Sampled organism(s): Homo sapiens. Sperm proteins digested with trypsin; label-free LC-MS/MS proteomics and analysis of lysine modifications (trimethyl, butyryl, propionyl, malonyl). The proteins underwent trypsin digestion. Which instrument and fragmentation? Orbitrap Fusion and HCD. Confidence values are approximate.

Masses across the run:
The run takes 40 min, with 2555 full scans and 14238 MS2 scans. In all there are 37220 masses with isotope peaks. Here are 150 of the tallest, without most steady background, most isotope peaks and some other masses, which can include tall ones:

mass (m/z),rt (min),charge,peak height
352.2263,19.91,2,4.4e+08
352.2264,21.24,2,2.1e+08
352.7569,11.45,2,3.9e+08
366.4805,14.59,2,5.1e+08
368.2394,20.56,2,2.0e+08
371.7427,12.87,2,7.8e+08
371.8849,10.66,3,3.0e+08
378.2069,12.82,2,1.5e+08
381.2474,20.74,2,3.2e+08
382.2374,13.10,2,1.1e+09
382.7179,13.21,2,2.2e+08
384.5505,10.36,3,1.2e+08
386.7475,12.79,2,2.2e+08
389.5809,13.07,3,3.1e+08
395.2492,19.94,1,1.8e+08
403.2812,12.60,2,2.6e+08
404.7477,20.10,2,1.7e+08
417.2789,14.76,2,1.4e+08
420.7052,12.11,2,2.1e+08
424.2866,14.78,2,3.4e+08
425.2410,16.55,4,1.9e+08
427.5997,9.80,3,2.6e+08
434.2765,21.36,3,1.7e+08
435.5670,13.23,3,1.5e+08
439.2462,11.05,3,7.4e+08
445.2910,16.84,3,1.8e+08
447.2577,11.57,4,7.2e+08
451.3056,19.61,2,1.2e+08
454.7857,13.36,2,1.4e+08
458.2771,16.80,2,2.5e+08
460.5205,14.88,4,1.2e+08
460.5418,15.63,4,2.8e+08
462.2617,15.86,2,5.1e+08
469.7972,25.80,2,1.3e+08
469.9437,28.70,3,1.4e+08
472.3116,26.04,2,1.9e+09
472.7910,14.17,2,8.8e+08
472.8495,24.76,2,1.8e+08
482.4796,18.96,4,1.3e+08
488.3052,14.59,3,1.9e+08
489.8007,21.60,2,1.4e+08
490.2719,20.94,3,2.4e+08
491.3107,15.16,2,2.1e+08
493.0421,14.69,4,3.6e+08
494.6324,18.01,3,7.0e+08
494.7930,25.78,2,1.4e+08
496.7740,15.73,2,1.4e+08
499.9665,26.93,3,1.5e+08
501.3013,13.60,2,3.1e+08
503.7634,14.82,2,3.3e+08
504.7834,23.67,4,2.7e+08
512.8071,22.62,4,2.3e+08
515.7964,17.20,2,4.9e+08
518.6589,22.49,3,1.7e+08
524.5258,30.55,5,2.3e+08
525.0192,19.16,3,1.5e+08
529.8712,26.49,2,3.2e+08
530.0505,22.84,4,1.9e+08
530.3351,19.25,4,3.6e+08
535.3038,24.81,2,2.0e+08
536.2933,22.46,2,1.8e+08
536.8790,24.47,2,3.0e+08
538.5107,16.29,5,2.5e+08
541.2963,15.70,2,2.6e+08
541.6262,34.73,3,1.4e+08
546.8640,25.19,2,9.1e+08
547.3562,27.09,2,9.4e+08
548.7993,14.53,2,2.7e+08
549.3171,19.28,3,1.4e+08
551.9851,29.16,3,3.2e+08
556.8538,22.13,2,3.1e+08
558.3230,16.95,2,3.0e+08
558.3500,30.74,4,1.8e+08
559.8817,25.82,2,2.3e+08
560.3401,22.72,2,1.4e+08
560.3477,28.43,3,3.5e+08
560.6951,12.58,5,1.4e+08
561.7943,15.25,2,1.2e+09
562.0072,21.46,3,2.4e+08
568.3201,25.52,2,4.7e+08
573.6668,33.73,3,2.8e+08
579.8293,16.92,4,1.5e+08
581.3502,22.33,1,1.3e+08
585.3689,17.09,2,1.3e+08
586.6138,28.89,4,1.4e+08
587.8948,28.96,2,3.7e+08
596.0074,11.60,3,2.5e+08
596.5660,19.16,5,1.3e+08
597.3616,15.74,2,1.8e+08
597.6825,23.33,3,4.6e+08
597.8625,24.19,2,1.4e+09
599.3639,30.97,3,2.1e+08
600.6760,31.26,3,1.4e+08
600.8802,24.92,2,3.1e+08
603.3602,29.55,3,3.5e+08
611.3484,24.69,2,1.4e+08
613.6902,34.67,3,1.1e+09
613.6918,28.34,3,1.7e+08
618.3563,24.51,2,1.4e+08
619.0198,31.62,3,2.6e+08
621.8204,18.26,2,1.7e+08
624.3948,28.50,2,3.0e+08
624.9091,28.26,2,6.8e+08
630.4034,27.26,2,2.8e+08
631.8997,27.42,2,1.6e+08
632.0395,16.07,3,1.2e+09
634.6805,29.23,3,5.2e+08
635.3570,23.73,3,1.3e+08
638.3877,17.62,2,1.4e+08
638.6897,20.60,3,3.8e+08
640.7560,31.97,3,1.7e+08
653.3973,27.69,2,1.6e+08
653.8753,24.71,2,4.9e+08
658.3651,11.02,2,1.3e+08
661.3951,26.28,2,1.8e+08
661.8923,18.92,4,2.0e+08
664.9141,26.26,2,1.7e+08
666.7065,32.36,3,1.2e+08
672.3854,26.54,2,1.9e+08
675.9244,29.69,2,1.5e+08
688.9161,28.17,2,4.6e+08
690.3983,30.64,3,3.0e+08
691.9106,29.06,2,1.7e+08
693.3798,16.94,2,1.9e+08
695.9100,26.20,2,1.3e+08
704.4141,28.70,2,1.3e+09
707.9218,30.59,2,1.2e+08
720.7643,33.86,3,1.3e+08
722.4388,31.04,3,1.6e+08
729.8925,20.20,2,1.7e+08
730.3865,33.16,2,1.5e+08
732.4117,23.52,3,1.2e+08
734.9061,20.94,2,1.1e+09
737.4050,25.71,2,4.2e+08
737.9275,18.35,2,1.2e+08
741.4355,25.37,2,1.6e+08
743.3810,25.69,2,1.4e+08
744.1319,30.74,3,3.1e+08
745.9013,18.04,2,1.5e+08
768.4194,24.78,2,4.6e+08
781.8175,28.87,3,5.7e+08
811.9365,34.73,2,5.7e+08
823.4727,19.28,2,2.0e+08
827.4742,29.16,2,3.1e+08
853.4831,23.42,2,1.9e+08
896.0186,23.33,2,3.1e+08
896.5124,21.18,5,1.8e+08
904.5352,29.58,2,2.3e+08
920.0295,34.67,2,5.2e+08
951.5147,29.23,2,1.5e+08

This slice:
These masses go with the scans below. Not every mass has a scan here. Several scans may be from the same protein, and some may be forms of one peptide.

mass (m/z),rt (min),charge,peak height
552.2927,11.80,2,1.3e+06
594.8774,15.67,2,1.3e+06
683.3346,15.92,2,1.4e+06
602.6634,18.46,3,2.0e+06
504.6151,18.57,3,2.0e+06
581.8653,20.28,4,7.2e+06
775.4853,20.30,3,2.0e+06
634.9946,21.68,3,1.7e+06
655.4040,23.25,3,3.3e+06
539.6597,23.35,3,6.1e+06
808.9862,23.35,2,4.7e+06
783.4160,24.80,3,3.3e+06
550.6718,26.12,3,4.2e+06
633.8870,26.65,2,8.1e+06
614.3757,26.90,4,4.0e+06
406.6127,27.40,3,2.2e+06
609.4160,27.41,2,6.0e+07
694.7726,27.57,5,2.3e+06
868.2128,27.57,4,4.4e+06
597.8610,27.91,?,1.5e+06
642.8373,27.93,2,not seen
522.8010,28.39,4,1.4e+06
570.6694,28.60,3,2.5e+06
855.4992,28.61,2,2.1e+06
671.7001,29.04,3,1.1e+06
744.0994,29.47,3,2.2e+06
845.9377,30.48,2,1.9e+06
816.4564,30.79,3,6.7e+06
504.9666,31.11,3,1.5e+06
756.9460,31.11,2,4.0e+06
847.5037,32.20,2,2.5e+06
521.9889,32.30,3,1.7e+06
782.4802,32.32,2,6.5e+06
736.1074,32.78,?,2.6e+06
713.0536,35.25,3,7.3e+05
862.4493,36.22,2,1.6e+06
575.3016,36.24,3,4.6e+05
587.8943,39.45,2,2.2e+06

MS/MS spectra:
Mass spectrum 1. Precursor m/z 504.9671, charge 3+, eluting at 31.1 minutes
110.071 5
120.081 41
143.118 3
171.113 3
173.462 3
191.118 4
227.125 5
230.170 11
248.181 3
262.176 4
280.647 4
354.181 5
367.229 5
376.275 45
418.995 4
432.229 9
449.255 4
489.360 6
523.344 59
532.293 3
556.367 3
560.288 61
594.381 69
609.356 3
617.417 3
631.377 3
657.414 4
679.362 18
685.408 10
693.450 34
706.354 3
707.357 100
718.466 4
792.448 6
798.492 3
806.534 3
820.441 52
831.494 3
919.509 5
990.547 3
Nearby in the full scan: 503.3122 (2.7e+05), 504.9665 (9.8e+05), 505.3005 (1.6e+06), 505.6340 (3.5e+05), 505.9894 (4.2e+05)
Top hit: [+229.1629]-SDQFLVAFK[+229.1629]
Probability: 99%
Other possibilities: n/a
Peaks accounted for: 120.081: immonium F, 143.118: internal VA-28, 171.113: internal VA, 230.170: tag ion, 262.176: y2^2, 376.275: y1, 432.229: b2, 523.344: y2, 532.293: a3, 560.288: b3, 594.381: y3, 679.362: a4, 693.450: y4, 707.357: b4, 792.448: a5, 806.534: y5, 820.441: b5, 919.509: b6, 990.547: b7

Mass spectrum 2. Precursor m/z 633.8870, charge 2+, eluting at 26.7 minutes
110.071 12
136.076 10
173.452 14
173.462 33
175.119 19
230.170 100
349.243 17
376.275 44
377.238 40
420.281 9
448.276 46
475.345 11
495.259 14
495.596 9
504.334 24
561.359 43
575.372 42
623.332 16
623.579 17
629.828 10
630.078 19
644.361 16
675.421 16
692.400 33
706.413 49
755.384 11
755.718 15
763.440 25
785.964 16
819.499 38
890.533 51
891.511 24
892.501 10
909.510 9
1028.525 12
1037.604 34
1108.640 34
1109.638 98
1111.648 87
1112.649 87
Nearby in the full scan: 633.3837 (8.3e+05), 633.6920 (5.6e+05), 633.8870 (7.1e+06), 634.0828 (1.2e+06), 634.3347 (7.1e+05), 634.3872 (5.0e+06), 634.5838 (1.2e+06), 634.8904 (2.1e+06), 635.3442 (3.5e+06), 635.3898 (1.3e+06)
Top hit: [+229.1629]-FALMAQK[+229.1629]
Probability: 99%
Other possibilities: n/a
Peaks accounted for: 230.170: tag ion, 349.243: a1, 376.275: y1, 377.238: b1, 420.281: a2, 448.276: b2, 504.334: y2, 561.359: b3, 575.372: y3, 692.400: b4, 706.413: y4, 763.440: b5, 819.499: y5, 890.533: y6

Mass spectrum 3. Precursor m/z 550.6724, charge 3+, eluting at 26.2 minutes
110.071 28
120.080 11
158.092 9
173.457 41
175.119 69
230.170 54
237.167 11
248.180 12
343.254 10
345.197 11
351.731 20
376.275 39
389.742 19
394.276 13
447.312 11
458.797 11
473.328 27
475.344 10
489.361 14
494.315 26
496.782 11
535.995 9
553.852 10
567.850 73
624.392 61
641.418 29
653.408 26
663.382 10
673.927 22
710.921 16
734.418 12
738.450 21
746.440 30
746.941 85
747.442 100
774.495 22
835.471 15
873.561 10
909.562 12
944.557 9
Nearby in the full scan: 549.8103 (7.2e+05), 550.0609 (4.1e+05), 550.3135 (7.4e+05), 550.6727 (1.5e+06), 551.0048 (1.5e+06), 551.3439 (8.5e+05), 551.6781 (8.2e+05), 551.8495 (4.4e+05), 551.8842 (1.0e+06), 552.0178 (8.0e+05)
Top hit: [+229.1629]-DK[+229.1629]ITAFIVER
Probability: 99%
Other possibilities: n/a
Peaks accounted for: 120.080: immonium F, 158.092: y1-17, 175.119: y1, 230.170: tag ion, 345.197: b1, 351.731: b2^2, 458.797: b4^2, 494.315: b5^2, 567.850: b6^2, 624.392: b7^2, 653.408: y9^2, 663.382: y5, 673.927: b8^2, 734.418: y6, 738.450: b9^2, 835.471: y7

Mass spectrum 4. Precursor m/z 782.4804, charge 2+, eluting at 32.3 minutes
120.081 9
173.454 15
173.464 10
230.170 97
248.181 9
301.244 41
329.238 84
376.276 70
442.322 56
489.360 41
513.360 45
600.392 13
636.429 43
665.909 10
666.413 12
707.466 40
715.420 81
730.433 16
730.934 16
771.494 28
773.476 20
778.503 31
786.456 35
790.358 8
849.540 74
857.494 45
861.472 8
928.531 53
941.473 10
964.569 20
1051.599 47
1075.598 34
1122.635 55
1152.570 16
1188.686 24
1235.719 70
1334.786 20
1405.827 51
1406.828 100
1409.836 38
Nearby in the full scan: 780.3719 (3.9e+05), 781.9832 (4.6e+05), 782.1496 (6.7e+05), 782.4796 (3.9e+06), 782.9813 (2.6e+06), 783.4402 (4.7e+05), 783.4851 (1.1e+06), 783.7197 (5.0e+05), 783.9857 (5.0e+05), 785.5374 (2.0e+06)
Top hit: [+229.1629]-VLASDAAAFLK[+229.1629]
Probability: 99%
Other possibilities: n/a
Peaks accounted for: 120.081: immonium F, 230.170: tag ion, 301.244: a1, 329.238: b1, 376.276: y1, 442.322: b2, 489.360: y2, 513.360: b3, 600.392: b4, 636.429: y3, 707.466: y4, 715.420: b5, 773.476: precursor-18^2, 778.503: y5, 786.456: b6, 849.540: y6, 857.494: b7, 928.531: b8, 964.569: y7, 1051.599: y8, 1075.598: b9, 1122.635: y9, 1188.686: b10, 1235.719: y10

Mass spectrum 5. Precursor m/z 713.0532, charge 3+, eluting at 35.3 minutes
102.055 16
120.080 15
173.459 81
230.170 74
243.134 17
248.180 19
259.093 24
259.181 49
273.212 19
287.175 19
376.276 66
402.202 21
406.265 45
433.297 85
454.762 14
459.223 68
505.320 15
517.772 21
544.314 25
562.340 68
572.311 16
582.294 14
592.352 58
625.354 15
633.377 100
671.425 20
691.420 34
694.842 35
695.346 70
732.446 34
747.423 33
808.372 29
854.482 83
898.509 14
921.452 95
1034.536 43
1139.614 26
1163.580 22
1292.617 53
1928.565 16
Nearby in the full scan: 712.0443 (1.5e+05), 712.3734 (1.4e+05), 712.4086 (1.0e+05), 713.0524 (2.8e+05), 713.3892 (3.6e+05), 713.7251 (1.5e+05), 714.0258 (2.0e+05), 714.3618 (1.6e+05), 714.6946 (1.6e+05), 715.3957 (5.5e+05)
Top hit: [+229.1629]-SEW[+31.9898]GSLLEELVAEGK[+229.1629]
Probability: 85%
Other possibilities: n/a
Peaks accounted for: 102.055: immonium E, 230.170: tag ion, 376.276: y1, 433.297: y2, 562.340: y3, 633.377: y4, 732.446: y5, 808.372: b5, 921.452: b6, 1034.536: b7, 1163.580: b8, 1292.617: b9

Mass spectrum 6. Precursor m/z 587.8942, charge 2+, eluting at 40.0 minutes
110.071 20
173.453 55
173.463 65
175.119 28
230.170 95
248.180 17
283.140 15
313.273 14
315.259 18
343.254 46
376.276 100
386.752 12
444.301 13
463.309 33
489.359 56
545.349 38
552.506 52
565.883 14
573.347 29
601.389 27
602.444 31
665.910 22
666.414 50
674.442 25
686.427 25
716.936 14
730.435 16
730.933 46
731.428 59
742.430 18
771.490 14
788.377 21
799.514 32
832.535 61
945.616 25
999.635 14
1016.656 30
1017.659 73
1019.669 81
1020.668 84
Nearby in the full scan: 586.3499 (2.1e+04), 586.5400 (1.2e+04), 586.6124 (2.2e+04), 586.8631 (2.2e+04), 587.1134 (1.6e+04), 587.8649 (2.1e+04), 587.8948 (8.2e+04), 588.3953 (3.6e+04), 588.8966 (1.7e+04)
Top hit: not identified

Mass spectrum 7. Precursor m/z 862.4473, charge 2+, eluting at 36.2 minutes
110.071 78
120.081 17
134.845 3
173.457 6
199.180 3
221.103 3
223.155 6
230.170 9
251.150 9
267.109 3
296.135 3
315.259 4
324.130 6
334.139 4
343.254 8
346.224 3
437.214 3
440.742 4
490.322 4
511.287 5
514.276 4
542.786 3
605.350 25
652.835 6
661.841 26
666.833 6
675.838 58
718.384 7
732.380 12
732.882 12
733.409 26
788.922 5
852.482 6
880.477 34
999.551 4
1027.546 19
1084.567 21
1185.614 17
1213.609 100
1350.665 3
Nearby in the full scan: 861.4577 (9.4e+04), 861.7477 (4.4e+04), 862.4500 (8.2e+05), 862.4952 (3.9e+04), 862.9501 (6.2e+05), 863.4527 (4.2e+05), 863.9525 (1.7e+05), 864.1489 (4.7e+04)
Top hit: [+229.1629]-LFDQFFGEHLLE
Probability: 99%
Other possibilities: n/a
Peaks accounted for: 110.071: immonium H, 120.081: immonium F, 223.155: internal HL-28, 230.170: tag ion, 251.150: internal HL, 267.109: internal EH, 315.259: a1, 324.130: internal GEH, 334.139: internal FGE, 343.254: b1, 437.214: internal GEHL, 490.322: b2, 511.287: y4, 605.350: b3, 666.833: b9-18^2, 675.838: b9^2, 732.380: b10^2, 732.882: b10^2 isotope, 733.409: b4, 788.922: b11^2, 852.482: a5, 880.477: b5, 999.551: a6, 1027.546: b6, 1084.567: b7, 1185.614: a8, 1213.609: b8, 1350.665: b9

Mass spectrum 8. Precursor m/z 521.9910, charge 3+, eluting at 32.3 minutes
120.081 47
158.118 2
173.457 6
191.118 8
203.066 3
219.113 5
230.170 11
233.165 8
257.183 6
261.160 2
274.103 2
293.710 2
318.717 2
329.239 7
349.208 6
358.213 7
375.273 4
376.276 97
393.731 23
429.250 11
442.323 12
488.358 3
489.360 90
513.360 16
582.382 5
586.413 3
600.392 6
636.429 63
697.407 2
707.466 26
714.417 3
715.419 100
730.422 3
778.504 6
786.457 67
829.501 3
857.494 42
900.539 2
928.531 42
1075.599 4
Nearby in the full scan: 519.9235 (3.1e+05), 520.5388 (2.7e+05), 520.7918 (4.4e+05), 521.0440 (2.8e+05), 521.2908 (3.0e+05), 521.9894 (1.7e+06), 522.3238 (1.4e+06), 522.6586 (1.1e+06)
Same neutral mass as scan 4, in a different charge state and at about the same time. Shared peaks include scan 4's b7, b8, b9, y1, y2, y3, y4 and y5.
Top hit: [+229.1629]-VLASDAAAFLK[+229.1629]
Probability: 99%
Other possibilities: n/a
Peaks accounted for: 120.081: immonium F, 191.118: internal AF-28, 203.066: internal SD, 219.113: internal AF, 230.170: tag ion, 233.165: internal FL-28, 261.160: internal FL, 274.103: internal ASD, 318.717: y3^2, 329.239: b1, 376.276: y1, 442.323: b2, 489.360: y2, 513.360: b3, 582.382: b4-18, 600.392: b4, 636.429: y3, 697.407: b5-18, 707.466: y4, 715.419: b5, 778.504: y5, 786.457: b6, 829.501: a7, 857.494: b7, 900.539: a8, 928.531: b8, 1075.599: b9

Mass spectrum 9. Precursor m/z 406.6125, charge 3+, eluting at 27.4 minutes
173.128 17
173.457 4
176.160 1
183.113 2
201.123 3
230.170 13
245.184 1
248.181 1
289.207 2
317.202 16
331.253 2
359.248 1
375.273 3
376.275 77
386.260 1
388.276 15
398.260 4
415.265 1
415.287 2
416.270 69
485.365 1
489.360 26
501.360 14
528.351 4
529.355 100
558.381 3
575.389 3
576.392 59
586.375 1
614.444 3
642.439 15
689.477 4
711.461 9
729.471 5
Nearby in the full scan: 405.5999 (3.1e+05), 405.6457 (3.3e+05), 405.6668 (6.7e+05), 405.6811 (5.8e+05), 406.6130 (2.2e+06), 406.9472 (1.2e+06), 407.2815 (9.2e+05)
Top hit: [+229.1629]-SVIISIK[+229.1629]
Probability: 85%
Other possibilities: [+229.1629]-SVLISLK[+229.1629] 10%
Peaks accounted for (top candidate): 173.128: internal IS-28, 183.113: internal IS-18, 201.123: internal IS, 230.170: tag ion, 245.184: y2^2, 289.207: a1, 317.202: b1, 359.248: y1-17, 376.275: y1, 388.276: a2, 398.260: b2-18, 416.270: b2, 489.360: y2, 501.360: a3, 529.355: b3, 558.381: y3-18, 576.392: y3, 614.444: a4, 642.439: b4, 689.477: y4, 711.461: b5-18, 729.471: b5

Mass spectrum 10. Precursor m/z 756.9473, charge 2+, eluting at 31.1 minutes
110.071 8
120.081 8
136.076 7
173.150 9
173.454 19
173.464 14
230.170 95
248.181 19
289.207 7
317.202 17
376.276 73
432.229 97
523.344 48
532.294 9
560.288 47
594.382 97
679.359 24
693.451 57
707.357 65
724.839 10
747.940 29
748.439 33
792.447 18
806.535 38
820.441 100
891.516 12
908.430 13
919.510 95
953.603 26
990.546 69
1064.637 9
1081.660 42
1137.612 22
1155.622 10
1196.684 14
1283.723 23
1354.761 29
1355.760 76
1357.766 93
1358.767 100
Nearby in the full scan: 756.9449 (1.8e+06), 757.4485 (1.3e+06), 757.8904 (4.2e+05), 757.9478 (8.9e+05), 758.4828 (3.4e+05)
Same neutral mass as scan 1, in a different charge state and at about the same time. The peaks in common include that scan's b5, b6, b7, y1, y2, y3, y4 and y5.
Top hit: [+229.1629]-SDQFLVAFK[+229.1629]
Probability: 99%
Other possibilities: n/a
Peaks accounted for: 120.081: immonium F, 230.170: tag ion, 289.207: a1, 317.202: b1, 376.276: y1, 432.229: b2, 523.344: y2, 532.294: a3, 560.288: b3, 594.382: y3, 679.359: a4, 693.451: y4, 707.357: b4, 747.940: precursor-18^2, 748.439: precursor-17^2, 792.447: a5, 806.535: y5, 820.441: b5, 891.516: a6, 919.510: b6, 953.603: y6, 990.546: b7, 1064.637: y7-17, 1081.660: y7, 1137.612: b8, 1196.684: y8

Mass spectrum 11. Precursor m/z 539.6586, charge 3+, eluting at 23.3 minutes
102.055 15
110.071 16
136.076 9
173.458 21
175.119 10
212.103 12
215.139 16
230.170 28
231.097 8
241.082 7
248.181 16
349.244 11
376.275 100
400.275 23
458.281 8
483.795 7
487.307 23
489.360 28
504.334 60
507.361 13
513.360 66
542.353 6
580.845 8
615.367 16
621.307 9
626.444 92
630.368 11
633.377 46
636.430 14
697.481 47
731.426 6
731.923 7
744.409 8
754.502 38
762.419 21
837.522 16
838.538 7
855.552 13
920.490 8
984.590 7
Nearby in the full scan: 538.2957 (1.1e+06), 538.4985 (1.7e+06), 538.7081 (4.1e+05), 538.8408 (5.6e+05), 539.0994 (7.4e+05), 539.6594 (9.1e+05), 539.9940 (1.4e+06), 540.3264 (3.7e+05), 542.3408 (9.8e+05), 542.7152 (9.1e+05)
Top hit: [+229.1629]-GIILAGTEEQK[+229.1629]
Probability: 99%
Other possibilities: n/a
Peaks accounted for: 102.055: immonium E, 230.170: tag ion, 231.097: internal TE, 376.275: y1, 400.275: b2, 487.307: y2-17, 504.334: y2, 513.360: b3, 615.367: y3-18, 626.444: b4, 633.377: y3, 697.481: b5, 744.409: y4-18, 754.502: b6, 762.419: y4, 855.552: b7, 920.490: y6, 984.590: b8

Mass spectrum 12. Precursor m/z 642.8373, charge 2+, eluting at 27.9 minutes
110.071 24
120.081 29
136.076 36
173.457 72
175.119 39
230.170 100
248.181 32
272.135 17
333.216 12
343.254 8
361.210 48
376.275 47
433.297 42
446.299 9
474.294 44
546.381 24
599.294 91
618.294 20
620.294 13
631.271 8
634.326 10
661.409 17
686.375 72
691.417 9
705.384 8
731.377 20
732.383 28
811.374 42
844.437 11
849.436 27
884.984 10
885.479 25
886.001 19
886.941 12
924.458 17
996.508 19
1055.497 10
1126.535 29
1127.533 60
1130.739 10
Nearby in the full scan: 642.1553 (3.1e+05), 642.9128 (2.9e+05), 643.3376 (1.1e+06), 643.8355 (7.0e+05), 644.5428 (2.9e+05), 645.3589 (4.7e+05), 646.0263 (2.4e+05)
Top hit: [+229.1629]-MLPDYFNR
Probability: 99%
Other possibilities: n/a
Peaks accounted for: 120.081: immonium F, 136.076: immonium Y, 175.119: y1, 230.170: tag ion, 272.135: y2-17, 333.216: a1, 361.210: b1, 446.299: a2, 474.294: b2, 599.294: y4, 634.326: precursor-17^2, 686.375: b4, 811.374: y6, 849.436: b5, 924.458: y7, 996.508: b6

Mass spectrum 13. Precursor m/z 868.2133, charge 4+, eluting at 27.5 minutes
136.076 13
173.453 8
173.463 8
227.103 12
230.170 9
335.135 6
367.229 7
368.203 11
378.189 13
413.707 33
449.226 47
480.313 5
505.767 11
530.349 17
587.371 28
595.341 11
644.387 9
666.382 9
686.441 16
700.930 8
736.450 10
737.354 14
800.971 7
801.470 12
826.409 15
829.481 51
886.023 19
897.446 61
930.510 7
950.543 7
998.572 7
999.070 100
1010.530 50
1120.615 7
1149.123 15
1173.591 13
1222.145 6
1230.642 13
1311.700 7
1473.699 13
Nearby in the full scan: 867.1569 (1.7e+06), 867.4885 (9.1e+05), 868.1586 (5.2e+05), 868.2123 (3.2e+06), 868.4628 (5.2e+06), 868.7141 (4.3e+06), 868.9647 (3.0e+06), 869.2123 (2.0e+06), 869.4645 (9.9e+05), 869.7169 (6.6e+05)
Top hit: [+229.1629]-HIDC[+57.0215]AAIYGNEPEIGEALK[+229.1629]EDVGPGK[+229.1629]
Probability: 99%
Other possibilities: n/a
Peaks accounted for: 136.076: immonium Y, 227.103: internal EP, 230.170: tag ion, 335.135: internal YGN, 367.229: b1, 378.189: b4^2, 413.707: b5^2, 449.226: b6^2, 480.313: b2, 505.767: b7^2, 530.349: y3, 587.371: y4, 595.341: b3, 644.387: y8^2, 666.382: y15^3, 686.441: y5, 700.930: y9^2, 736.450: y10^2, 737.354: b11^2, 800.971: y11^2, 801.470: y6, 826.409: b5, 829.481: y12^2, 886.023: y13^2, 897.446: b6, 930.510: y7, 950.543: y14^2, 999.070: y15^2, 1010.530: b7, 1120.615: y17^2, 1149.123: y18^2, 1173.591: b8, 1222.145: y19-17^2, 1473.699: b11

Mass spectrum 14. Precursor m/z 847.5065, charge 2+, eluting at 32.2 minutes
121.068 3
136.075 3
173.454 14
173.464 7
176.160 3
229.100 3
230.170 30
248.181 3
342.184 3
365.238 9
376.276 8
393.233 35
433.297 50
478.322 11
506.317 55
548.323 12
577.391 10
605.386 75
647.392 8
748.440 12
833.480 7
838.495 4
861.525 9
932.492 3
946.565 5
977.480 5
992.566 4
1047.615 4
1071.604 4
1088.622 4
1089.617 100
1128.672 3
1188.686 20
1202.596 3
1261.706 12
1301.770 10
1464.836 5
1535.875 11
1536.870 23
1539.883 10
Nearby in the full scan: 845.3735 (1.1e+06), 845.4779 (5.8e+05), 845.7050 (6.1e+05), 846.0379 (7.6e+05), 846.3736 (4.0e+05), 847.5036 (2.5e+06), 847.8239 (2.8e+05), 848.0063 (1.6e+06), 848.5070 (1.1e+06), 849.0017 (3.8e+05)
Top hit: [+229.1629]-YIVPMLTVDGK[+229.1629]
Probability: 99%
Other possibilities: n/a
Peaks accounted for: 136.075: immonium Y, 229.100: internal PM, 230.170: tag ion, 342.184: internal PML, 365.238: a1, 376.276: y1, 393.233: b1, 433.297: y2, 478.322: a2, 506.317: b2, 548.323: y3, 577.391: a3, 605.386: b3, 647.392: y4, 748.440: y5, 833.480: b5, 838.495: precursor-18^2, 861.525: y6, 946.565: b6, 992.566: y7, 1047.615: b7, 1071.604: y8-18, 1089.617: y8, 1128.672: b8-18, 1188.686: y9, 1261.706: b9, 1301.770: y10

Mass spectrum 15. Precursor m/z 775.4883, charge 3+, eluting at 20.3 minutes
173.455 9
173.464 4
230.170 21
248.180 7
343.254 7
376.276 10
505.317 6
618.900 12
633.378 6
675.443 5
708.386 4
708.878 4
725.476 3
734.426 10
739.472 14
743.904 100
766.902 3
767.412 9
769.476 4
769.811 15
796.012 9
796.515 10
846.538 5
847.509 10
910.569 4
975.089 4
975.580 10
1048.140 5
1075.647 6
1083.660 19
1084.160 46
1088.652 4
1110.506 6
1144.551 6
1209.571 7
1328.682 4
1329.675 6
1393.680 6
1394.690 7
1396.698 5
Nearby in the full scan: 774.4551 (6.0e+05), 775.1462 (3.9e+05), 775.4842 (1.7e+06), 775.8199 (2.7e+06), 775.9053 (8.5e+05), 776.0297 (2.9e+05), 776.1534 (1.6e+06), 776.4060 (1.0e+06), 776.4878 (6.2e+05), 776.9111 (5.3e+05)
Top hit: [+229.1629]-K[+229.1629]K[+229.1629]YELQLTQEK[+229.1629]
Probability: 99%
Other possibilities: n/a
Peaks accounted for: 230.170: tag ion, 376.276: y1, 505.317: y2, 618.900: b4^2, 633.378: y3, 675.443: b5^2, 734.426: y4, 739.472: b6^2, 769.476: precursor-18^3, 769.811: precursor-17^3, 796.012: b7^2, 796.515: b7^2 isotope, 846.538: b8^2, 847.509: y5, 910.569: b9^2, 975.089: b10^2, 1088.652: y7

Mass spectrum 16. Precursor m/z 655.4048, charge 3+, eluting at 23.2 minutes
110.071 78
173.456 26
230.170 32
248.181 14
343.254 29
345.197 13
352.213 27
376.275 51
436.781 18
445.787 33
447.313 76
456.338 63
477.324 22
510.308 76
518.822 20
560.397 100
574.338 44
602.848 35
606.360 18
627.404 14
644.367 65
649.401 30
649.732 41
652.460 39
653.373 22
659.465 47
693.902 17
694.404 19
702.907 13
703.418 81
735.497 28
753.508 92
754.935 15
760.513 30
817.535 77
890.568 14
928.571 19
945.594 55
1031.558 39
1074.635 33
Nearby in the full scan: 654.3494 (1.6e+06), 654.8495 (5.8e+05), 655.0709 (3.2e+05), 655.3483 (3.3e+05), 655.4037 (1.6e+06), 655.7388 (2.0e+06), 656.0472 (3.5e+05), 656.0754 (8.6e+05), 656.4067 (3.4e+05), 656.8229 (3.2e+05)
Top hit: [+229.1629]-LIPVTHEQGTVLAK[+229.1629]
Probability: 99%
Other possibilities: n/a
Peaks accounted for: 110.071: immonium H, 230.170: tag ion, 343.254: b1, 376.275: y1, 436.781: b6-18^2, 445.787: b6^2, 447.313: y2, 456.338: b2, 510.308: b7^2, 560.397: y3, 574.338: b8^2, 602.848: b9^2, 644.367: b10-18^2, 649.401: precursor-18^3, 649.732: precursor-17^3, 652.460: b4, 653.373: b10^2, 659.465: y4, 693.902: b11-18^2, 694.404: b11-18^2 isotope, 702.907: b11^2, 735.497: b5-18, 753.508: b5, 754.935: y12^2, 760.513: y5, 817.535: y6, 890.568: b6, 928.571: y7-17, 945.594: y7, 1074.635: y8

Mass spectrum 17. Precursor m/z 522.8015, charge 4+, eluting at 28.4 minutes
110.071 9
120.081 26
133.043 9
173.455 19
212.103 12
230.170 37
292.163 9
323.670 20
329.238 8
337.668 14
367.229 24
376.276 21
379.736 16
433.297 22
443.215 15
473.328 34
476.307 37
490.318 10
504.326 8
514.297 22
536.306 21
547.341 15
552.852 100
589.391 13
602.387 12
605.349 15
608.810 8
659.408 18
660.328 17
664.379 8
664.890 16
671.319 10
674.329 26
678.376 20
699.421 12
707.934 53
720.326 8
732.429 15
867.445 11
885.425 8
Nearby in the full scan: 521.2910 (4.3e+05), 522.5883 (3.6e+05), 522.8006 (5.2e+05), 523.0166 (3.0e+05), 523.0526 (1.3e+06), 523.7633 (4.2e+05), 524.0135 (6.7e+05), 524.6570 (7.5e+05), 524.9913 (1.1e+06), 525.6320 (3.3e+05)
Top hit: [+229.1629]-FVEFDMK[+229.1629]PVC[+57.0215]K[+229.1629] at M+1
Probability: 90%
Other possibilities: n/a
Peaks accounted for: 120.081: immonium F, 133.043: immonium C(cam), 230.170: tag ion, 376.276: y1, 476.307: b2, 536.306: y2, 605.349: b3, 678.376: b7^2, 732.429: y4, 867.445: b5

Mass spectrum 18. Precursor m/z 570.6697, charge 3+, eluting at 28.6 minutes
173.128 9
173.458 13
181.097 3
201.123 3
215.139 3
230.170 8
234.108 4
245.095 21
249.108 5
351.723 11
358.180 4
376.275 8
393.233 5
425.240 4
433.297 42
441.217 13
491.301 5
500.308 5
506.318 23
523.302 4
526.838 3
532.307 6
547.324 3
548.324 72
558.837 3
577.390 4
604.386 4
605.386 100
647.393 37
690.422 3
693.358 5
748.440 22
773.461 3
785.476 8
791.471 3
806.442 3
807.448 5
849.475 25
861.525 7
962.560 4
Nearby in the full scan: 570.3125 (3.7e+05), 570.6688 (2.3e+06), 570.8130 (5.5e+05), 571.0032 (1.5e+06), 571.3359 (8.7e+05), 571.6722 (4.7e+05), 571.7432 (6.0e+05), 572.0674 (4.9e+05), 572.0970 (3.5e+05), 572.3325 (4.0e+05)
Compared with scan 14, the neutral mass is about 15.99 Da heavier. Recurring here: scan 14's b2, b3, y1, y2, y3, y4, y5 and y6. Moved by the same mass: scan 14's b5 to 849.475, b6 to 962.560.
Top hit: [+229.1629]-YIVPM[+15.9949]LTVDGK[+229.1629]
Probability: 99%
Other possibilities: n/a
Peaks accounted for: 173.128: internal TV-28, 201.123: internal TV, 215.139: internal LT, 230.170: tag ion, 245.095: internal PM[+15.9949], 358.180: internal PM[+15.9949]L, 376.275: y1, 393.233: b1, 433.297: y2, 506.318: b2, 548.324: y3, 577.390: a3, 605.386: b3, 647.393: y4, 748.440: y5, 785.476: b5-64, 849.475: b5, 861.525: y6, 962.560: b6

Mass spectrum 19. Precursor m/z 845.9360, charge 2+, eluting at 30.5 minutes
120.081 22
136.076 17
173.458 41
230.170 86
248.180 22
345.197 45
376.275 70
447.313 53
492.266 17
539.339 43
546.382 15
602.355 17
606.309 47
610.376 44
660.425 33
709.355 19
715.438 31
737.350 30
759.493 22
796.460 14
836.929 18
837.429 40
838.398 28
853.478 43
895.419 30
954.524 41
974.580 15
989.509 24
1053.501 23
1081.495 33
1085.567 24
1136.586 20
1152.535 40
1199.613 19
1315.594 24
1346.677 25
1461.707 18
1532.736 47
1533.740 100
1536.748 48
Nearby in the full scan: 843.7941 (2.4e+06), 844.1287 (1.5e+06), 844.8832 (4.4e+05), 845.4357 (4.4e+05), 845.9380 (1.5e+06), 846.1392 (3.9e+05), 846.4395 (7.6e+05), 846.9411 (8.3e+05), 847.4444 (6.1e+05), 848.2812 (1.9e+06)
Top hit: [+229.1629]-DFNMTGWAYK[+229.1629]
Probability: 99%
Other possibilities: n/a
Peaks accounted for: 120.081: immonium F, 136.076: immonium Y, 230.170: tag ion, 345.197: b1, 376.275: y1, 492.266: b2, 539.339: y2, 606.309: b3, 610.376: y3, 709.355: a4, 737.350: b4, 796.460: y4, 836.929: precursor-18^2, 837.429: precursor-17^2, 838.398: b5, 853.478: y5, 895.419: b6, 954.524: y6, 1053.501: a7, 1081.495: b7, 1085.567: y7, 1152.535: b8, 1199.613: y8, 1315.594: b9, 1346.677: y9

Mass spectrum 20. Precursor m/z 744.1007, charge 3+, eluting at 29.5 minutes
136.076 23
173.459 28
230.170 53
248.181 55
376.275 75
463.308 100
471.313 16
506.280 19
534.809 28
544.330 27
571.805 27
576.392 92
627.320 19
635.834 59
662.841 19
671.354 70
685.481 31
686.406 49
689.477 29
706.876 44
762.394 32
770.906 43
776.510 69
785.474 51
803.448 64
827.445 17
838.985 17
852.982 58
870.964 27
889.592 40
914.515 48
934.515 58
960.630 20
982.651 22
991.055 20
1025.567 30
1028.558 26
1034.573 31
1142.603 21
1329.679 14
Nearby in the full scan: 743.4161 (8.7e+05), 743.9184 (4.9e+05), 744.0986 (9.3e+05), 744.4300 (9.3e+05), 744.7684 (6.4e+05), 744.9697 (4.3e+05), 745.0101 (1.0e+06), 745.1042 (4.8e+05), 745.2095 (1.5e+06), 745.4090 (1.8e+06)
Top hit: [+229.1629]-LQSQVENNQALSLLSK[+229.1629]
Probability: 99%
Other possibilities: n/a
Peaks accounted for: 230.170: tag ion, 376.275: y1, 463.308: y2, 471.313: b2, 576.392: y3, 686.406: b4, 689.477: y4, 776.510: y5, 785.474: b5, 889.592: y6, 914.515: b6, 960.630: y7, 1028.558: b7, 1142.603: b8

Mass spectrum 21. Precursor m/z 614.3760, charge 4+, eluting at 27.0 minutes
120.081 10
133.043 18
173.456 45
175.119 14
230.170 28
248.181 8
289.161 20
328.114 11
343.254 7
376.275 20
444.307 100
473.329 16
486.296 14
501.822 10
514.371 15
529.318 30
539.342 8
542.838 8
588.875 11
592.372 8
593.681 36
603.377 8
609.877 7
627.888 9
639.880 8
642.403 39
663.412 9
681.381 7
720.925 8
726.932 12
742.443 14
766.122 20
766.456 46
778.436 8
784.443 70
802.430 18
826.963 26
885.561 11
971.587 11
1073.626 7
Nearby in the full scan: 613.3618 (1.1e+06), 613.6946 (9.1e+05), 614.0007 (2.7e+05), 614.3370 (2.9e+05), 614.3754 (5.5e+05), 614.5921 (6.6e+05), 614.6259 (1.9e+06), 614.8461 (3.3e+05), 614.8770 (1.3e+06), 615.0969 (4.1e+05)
Top hit: [+229.1629]-LTFK[+229.1629]EVFEN[+0.9840]GK[+229.1629]PK[+229.1629]
Probability: 98%
Other possibilities: n/a
Peaks accounted for: 120.081: immonium F, 230.170: tag ion, 343.254: b1, 376.275: y1, 444.307: b2, 473.329: y2, 501.822: y5^2, 539.342: b5^2, 588.875: b6^2, 609.877: precursor-18^4, 639.880: y7^2, 726.932: b8^2, 784.443: b9^2

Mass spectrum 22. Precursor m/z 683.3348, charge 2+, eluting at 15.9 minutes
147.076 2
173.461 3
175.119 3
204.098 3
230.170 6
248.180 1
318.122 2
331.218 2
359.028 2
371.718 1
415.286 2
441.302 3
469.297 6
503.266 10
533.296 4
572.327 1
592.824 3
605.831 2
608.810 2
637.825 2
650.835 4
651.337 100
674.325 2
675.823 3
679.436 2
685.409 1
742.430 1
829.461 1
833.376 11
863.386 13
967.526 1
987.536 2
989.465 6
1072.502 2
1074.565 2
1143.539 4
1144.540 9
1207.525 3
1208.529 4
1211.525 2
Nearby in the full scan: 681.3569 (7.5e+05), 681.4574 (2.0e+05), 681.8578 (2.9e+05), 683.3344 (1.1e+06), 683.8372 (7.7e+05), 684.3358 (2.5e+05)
Top hit: [+229.1629]-M[+15.9949]GVPIC[+57.0215]GAC[+57.0215]R
Probability: 90%
Other possibilities: n/a
Peaks accounted for: 175.119: y1, 230.170: tag ion, 318.122: y2-17, 469.297: b3-64, 533.296: b3, 651.337: precursor-64^2, 674.325: precursor-18^2, 679.436: b5-64, 833.376: y7, 967.526: b8-64, 989.465: y9

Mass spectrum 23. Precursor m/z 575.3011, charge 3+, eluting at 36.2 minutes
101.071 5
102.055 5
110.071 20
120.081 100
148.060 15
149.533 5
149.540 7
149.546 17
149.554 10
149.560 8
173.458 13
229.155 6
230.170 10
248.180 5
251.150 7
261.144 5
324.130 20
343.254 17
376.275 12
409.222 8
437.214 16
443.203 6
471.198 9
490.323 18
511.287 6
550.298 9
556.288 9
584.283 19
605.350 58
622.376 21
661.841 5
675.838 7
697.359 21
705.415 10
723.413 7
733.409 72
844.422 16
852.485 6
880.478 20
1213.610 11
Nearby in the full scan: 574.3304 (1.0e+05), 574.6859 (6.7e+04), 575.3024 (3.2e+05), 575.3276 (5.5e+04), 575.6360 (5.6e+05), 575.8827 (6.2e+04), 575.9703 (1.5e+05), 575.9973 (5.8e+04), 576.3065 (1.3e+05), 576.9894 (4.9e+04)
The same neutral mass as scan 7, at another charge and at about the same time. Recurring here: that scan's b1, b2, b3, b4, b5, b8, b9^2 and y4.
Top hit: [+229.1629]-LFDQFFGEHLLE
Probability: 99%
Other possibilities: n/a
Peaks accounted for: 101.071: immonium Q, 102.055: immonium E, 110.071: immonium H, 120.081: immonium F, 148.060: y1, 230.170: tag ion, 251.150: internal HL, 261.144: y2, 324.130: internal GEH, 343.254: b1, 437.214: internal GEHL, 471.198: internal FGEH, 490.323: b2, 511.287: y4, 605.350: b3, 675.838: b9^2, 705.415: a4, 733.409: b4, 844.422: y7, 852.485: a5, 880.478: b5, 1213.610: b8

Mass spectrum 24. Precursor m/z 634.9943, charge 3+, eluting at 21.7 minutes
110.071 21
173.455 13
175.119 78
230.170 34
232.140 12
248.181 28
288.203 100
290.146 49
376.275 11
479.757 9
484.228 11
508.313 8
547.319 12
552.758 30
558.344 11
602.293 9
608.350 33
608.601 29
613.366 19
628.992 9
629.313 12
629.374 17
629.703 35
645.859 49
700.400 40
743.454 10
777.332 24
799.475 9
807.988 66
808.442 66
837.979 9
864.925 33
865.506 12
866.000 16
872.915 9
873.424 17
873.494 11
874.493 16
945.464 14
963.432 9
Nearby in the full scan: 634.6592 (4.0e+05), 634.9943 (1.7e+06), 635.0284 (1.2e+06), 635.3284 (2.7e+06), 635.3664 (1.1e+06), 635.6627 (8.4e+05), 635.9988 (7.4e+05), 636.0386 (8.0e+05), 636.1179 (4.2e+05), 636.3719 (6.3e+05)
Top hit: unassigned

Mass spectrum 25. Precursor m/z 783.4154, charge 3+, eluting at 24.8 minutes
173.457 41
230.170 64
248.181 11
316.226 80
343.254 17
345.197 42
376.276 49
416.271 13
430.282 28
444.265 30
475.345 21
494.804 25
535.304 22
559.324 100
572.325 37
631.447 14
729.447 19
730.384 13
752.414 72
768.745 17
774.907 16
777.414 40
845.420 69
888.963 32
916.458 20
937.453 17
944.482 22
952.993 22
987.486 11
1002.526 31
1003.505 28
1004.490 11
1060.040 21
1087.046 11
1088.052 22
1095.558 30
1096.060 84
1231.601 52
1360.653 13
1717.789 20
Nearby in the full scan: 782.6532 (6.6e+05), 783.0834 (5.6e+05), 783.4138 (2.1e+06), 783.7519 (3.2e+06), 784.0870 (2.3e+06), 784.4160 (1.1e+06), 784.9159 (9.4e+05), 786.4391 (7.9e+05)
Top hit: [+229.1629]-DVQGTDASLDEELDRVK[+229.1629]
Probability: 99%
Other possibilities: n/a
Peaks accounted for: 230.170: tag ion, 316.226: y3^2, 345.197: b1, 376.276: y1, 416.271: a2, 430.282: y5^2, 444.265: b2, 475.345: y2, 494.804: y6^2, 559.324: y7^2, 572.325: b3, 631.447: y3, 729.447: y4-17, 752.414: y11^2, 777.414: precursor-18^3, 845.420: b6, 888.963: y14^2, 916.458: b7, 937.453: b15^2, 944.482: y15-17^2, 952.993: y15^2, 1002.526: y16^2, 1231.601: b10, 1360.653: b11, 1717.789: b14

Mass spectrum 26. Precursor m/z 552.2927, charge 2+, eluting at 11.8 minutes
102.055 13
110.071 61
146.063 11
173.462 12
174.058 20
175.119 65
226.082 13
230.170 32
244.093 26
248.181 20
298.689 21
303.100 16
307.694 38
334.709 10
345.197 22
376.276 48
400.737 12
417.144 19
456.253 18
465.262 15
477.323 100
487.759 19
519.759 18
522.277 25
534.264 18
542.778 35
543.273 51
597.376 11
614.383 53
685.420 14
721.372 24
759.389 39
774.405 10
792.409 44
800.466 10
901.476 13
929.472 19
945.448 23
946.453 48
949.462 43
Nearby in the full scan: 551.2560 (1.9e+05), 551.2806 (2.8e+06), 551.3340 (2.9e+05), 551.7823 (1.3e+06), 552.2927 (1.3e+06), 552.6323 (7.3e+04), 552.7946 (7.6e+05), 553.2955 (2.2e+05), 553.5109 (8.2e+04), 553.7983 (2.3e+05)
Top hit: no confident match

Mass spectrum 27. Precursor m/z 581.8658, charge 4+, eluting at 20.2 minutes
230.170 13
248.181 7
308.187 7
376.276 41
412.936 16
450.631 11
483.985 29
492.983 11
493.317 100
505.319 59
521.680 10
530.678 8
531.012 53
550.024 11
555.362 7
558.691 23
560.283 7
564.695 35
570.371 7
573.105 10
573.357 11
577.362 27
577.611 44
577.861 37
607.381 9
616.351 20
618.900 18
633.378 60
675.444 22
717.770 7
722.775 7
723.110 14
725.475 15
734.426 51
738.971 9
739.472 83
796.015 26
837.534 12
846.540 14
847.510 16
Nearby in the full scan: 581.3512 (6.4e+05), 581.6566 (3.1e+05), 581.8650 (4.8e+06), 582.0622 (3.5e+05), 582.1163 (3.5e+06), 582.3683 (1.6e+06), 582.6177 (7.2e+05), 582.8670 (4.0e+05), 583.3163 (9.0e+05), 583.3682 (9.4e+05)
The same neutral mass as scan 15, at another charge and at about the same time. Shared peaks include that scan's b6^2, b7^2, b8^2, y1, y2, y3, y4 and y5.
Top hit: [+229.1629]-K[+229.1629]K[+229.1629]YELQLTQEK[+229.1629]
Probability: 99%
Other possibilities: n/a
Peaks accounted for: 230.170: tag ion, 308.187: y3-18^2, 376.276: y1, 412.936: b4^3, 450.631: b5^3, 493.317: b6^3, 505.319: y2, 531.012: b7^3, 564.695: b8^3, 577.362: precursor-18^4, 577.611: precursor-17^4, 577.861: precursor-17^4 isotope, 607.381: b9^3, 616.351: y3-17, 618.900: b4^2, 633.378: y3, 675.444: b5^2, 734.426: y4, 739.472: b6^2, 796.015: b7^2, 837.534: b8-18^2, 846.540: b8^2, 847.510: y5

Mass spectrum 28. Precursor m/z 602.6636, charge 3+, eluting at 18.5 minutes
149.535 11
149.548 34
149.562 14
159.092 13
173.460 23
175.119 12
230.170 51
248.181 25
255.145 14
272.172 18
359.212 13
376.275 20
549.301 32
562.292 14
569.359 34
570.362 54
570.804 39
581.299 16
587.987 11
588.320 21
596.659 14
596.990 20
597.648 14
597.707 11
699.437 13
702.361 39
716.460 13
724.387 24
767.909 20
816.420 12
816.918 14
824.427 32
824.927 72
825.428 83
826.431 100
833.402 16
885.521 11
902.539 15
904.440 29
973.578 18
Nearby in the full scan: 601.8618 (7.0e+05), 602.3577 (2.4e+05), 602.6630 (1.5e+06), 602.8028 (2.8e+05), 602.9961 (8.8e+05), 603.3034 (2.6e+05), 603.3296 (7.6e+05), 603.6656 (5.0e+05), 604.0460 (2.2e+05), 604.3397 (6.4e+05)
Top hit: [+229.1629]-ETQNMAWSK[+229.1629]PR
Probability: 99%
Other possibilities: n/a
Peaks accounted for: 159.092: immonium W, 175.119: y1, 230.170: tag ion, 255.145: y2-17, 272.172: y2, 359.212: b1, 588.320: b3, 596.659: precursor-18^3, 596.990: precursor-17^3, 699.437: y4-17, 702.361: b4, 716.460: y4, 724.387: y10^2, 767.909: b9^2, 833.402: b5, 885.521: y5-17, 902.539: y5, 904.440: b6, 973.578: y6

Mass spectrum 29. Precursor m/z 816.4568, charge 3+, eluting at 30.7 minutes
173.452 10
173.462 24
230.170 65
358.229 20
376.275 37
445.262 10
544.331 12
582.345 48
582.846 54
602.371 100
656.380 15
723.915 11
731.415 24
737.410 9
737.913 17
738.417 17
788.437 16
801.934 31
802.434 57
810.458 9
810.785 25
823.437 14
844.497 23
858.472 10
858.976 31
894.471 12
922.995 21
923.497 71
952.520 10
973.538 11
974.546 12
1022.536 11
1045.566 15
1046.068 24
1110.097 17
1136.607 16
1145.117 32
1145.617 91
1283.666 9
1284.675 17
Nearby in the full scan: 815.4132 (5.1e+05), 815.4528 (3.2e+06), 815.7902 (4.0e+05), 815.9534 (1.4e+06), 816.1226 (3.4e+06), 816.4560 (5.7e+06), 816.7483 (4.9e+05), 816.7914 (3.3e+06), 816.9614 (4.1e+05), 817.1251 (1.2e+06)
Top hit: [+229.1629]-QSVFK[+229.1629]DFYELEPEK[+229.1629] at M+1
Probability: 90%
Other possibilities: n/a
Peaks accounted for: 230.170: tag ion, 358.229: b1, 376.275: y1, 445.262: b2, 544.331: b3, 582.345: b6^2, 582.846: b6^2 isotope, 602.371: y3, 731.415: y4, 737.410: b8^2, 737.913: b8^2 isotope, 738.417: b8^2 2nd isotope, 801.934: b9^2, 802.434: b9^2 isotope, 844.497: y5, 858.472: b10^2, 858.976: b10^2 isotope, 922.995: b11^2, 923.497: b11^2 isotope, 973.538: y6, 974.546: y6 isotope, 1136.607: y7, 1283.666: y8, 1284.675: y8 isotope

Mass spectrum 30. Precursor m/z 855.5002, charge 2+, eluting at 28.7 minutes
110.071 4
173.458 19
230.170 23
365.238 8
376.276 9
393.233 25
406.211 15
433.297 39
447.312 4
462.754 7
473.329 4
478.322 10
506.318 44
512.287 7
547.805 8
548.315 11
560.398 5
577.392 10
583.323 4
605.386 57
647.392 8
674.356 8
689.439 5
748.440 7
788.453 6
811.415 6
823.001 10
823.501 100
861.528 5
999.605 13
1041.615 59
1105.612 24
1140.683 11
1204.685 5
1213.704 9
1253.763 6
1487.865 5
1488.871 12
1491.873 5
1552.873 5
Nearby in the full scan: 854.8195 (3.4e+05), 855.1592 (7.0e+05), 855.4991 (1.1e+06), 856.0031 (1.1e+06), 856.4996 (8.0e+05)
Same neutral mass as scan 18, in a different charge state and at about the same time. Shared peaks include that scan's b1, b2, b3, y1, y2, y4, y5 and y6.
Top hit: [+229.1629]-YIVPM[+15.9949]LTVDGK[+229.1629]
Probability: 99%
Other possibilities: n/a
Peaks accounted for: 230.170: tag ion, 365.238: a1, 376.276: y1, 393.233: b1, 433.297: y2, 478.322: a2, 506.318: b2, 577.392: a3, 605.386: b3, 647.392: y4, 748.440: y5, 823.501: precursor-64^2, 861.528: y6, 999.605: b7-64, 1041.615: y8-64, 1105.612: y8, 1140.683: y9-64, 1204.685: y9, 1213.704: b9-64, 1253.763: y10-64

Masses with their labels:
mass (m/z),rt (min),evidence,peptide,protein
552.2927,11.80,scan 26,unknown,-
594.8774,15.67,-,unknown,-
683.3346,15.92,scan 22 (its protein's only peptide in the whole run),[+229.1629]-M[+15.9949]GVPIC[+57.0215]GAC[+57.0215]R,LIMS1 (or a close relative) (rests on one peptide)
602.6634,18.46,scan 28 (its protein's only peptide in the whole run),[+229.1629]-ETQNMAWSK[+229.1629]PR,TIMM23 (rests on one peptide)
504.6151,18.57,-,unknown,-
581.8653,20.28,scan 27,[+229.1629]-K[+229.1629]K[+229.1629]YELQLTQEK[+229.1629],TSGA10
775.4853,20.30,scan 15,[+229.1629]-K[+229.1629]K[+229.1629]YELQLTQEK[+229.1629],TSGA10
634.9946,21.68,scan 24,unknown,-
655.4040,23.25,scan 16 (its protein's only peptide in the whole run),[+229.1629]-LIPVTHEQGTVLAK[+229.1629],RND2 (rests on one peptide)
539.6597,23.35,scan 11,[+229.1629]-GIILAGTEEQK[+229.1629],ACAD9
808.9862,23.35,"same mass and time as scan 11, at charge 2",[+229.1629]-GIILAGTEEQK[+229.1629],ACAD9
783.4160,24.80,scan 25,[+229.1629]-DVQGTDASLDEELDRVK[+229.1629],STOML2
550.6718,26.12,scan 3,[+229.1629]-DK[+229.1629]ITAFIVER,ACAD9
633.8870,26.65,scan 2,[+229.1629]-FALMAQK[+229.1629],ACAD9
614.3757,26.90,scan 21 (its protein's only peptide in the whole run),[+229.1629]-LTFK[+229.1629]EVFEN[+0.9840]GK[+229.1629]PK[+229.1629],PPP3CC (rests on one peptide)
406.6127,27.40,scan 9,[+229.1629]-SVIISIK[+229.1629],TBC1D8B (or a close relative)
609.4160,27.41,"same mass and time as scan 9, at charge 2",[+229.1629]-SVIISIK[+229.1629],TBC1D8B (or a close relative)
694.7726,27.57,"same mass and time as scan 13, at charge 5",[+229.1629]-HIDC[+57.0215]AAIYGNEPEIGEALK[+229.1629]EDVGPGK[+229.1629],AKR1A1
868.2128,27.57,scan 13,[+229.1629]-HIDC[+57.0215]AAIYGNEPEIGEALK[+229.1629]EDVGPGK[+229.1629],AKR1A1
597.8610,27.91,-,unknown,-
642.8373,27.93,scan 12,[+229.1629]-MLPDYFNR,TBC1D8B
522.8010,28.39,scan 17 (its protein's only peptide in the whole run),[+229.1629]-FVEFDMK[+229.1629]PVC[+57.0215]K[+229.1629] at M+1,LIMS1 (or a close relative) (rests on one peptide)
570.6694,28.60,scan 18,[+229.1629]-YIVPM[+15.9949]LTVDGK[+229.1629],AKR1A1
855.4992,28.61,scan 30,[+229.1629]-YIVPM[+15.9949]LTVDGK[+229.1629],AKR1A1
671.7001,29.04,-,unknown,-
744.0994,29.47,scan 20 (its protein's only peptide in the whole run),[+229.1629]-LQSQVENNQALSLLSK[+229.1629],GOLGA6A (or a close relative) (rests on one peptide)
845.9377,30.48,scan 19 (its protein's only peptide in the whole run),[+229.1629]-DFNMTGWAYK[+229.1629],PPM1H (rests on one peptide)
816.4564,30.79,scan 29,[+229.1629]-QSVFK[+229.1629]DFYELEPEK[+229.1629] at M+1,PYGB
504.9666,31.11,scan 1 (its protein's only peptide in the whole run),[+229.1629]-SDQFLVAFK[+229.1629],ATP5F1C (rests on one peptide)
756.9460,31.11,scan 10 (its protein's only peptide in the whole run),[+229.1629]-SDQFLVAFK[+229.1629],ATP5F1C (rests on one peptide)
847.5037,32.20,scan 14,[+229.1629]-YIVPMLTVDGK[+229.1629],AKR1A1
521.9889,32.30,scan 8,[+229.1629]-VLASDAAAFLK[+229.1629],EPS15
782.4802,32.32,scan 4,[+229.1629]-VLASDAAAFLK[+229.1629],EPS15
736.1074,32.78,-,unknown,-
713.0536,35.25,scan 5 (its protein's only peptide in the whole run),[+229.1629]-SEW[+31.9898]GSLLEELVAEGK[+229.1629],PFKL (rests on one peptide)
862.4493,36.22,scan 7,[+229.1629]-LFDQFFGEHLLE,CRYAB
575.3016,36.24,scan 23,[+229.1629]-LFDQFFGEHLLE,CRYAB
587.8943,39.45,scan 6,unknown,-

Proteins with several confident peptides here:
- Scans 2, 3 and 11: 3 peptides of Complex I assembly factor ACAD9, mitochondrial (ACAD9, Q9H845). These scans cover residues 152-162, 240-249 and 346-352 of its 621 residues.
- Scans 9 and 12: 2 peptides of TBC1 domain family member 8B (TBC1D8B, Q0IIM8). These scans cover residues 358-364 and 602-609 of its 1120 residues. 1 of the peptides could also come from a close relative.
- Scans 13, 14, 18 and 30: 2 peptides of Aldo-keto reductase family 1 member A1 (AKR1A1, P14550). These scans cover residues 43-68 and 298-308 of its 325 residues.
- Scans 17 and 22: 2 peptides of LIM and senescent cell antigen-like-containing domain protein 1 (LIMS1, P48059). These scans cover residues 188-197 and 291-301 of its 325 residues. Each could also come from a close relative.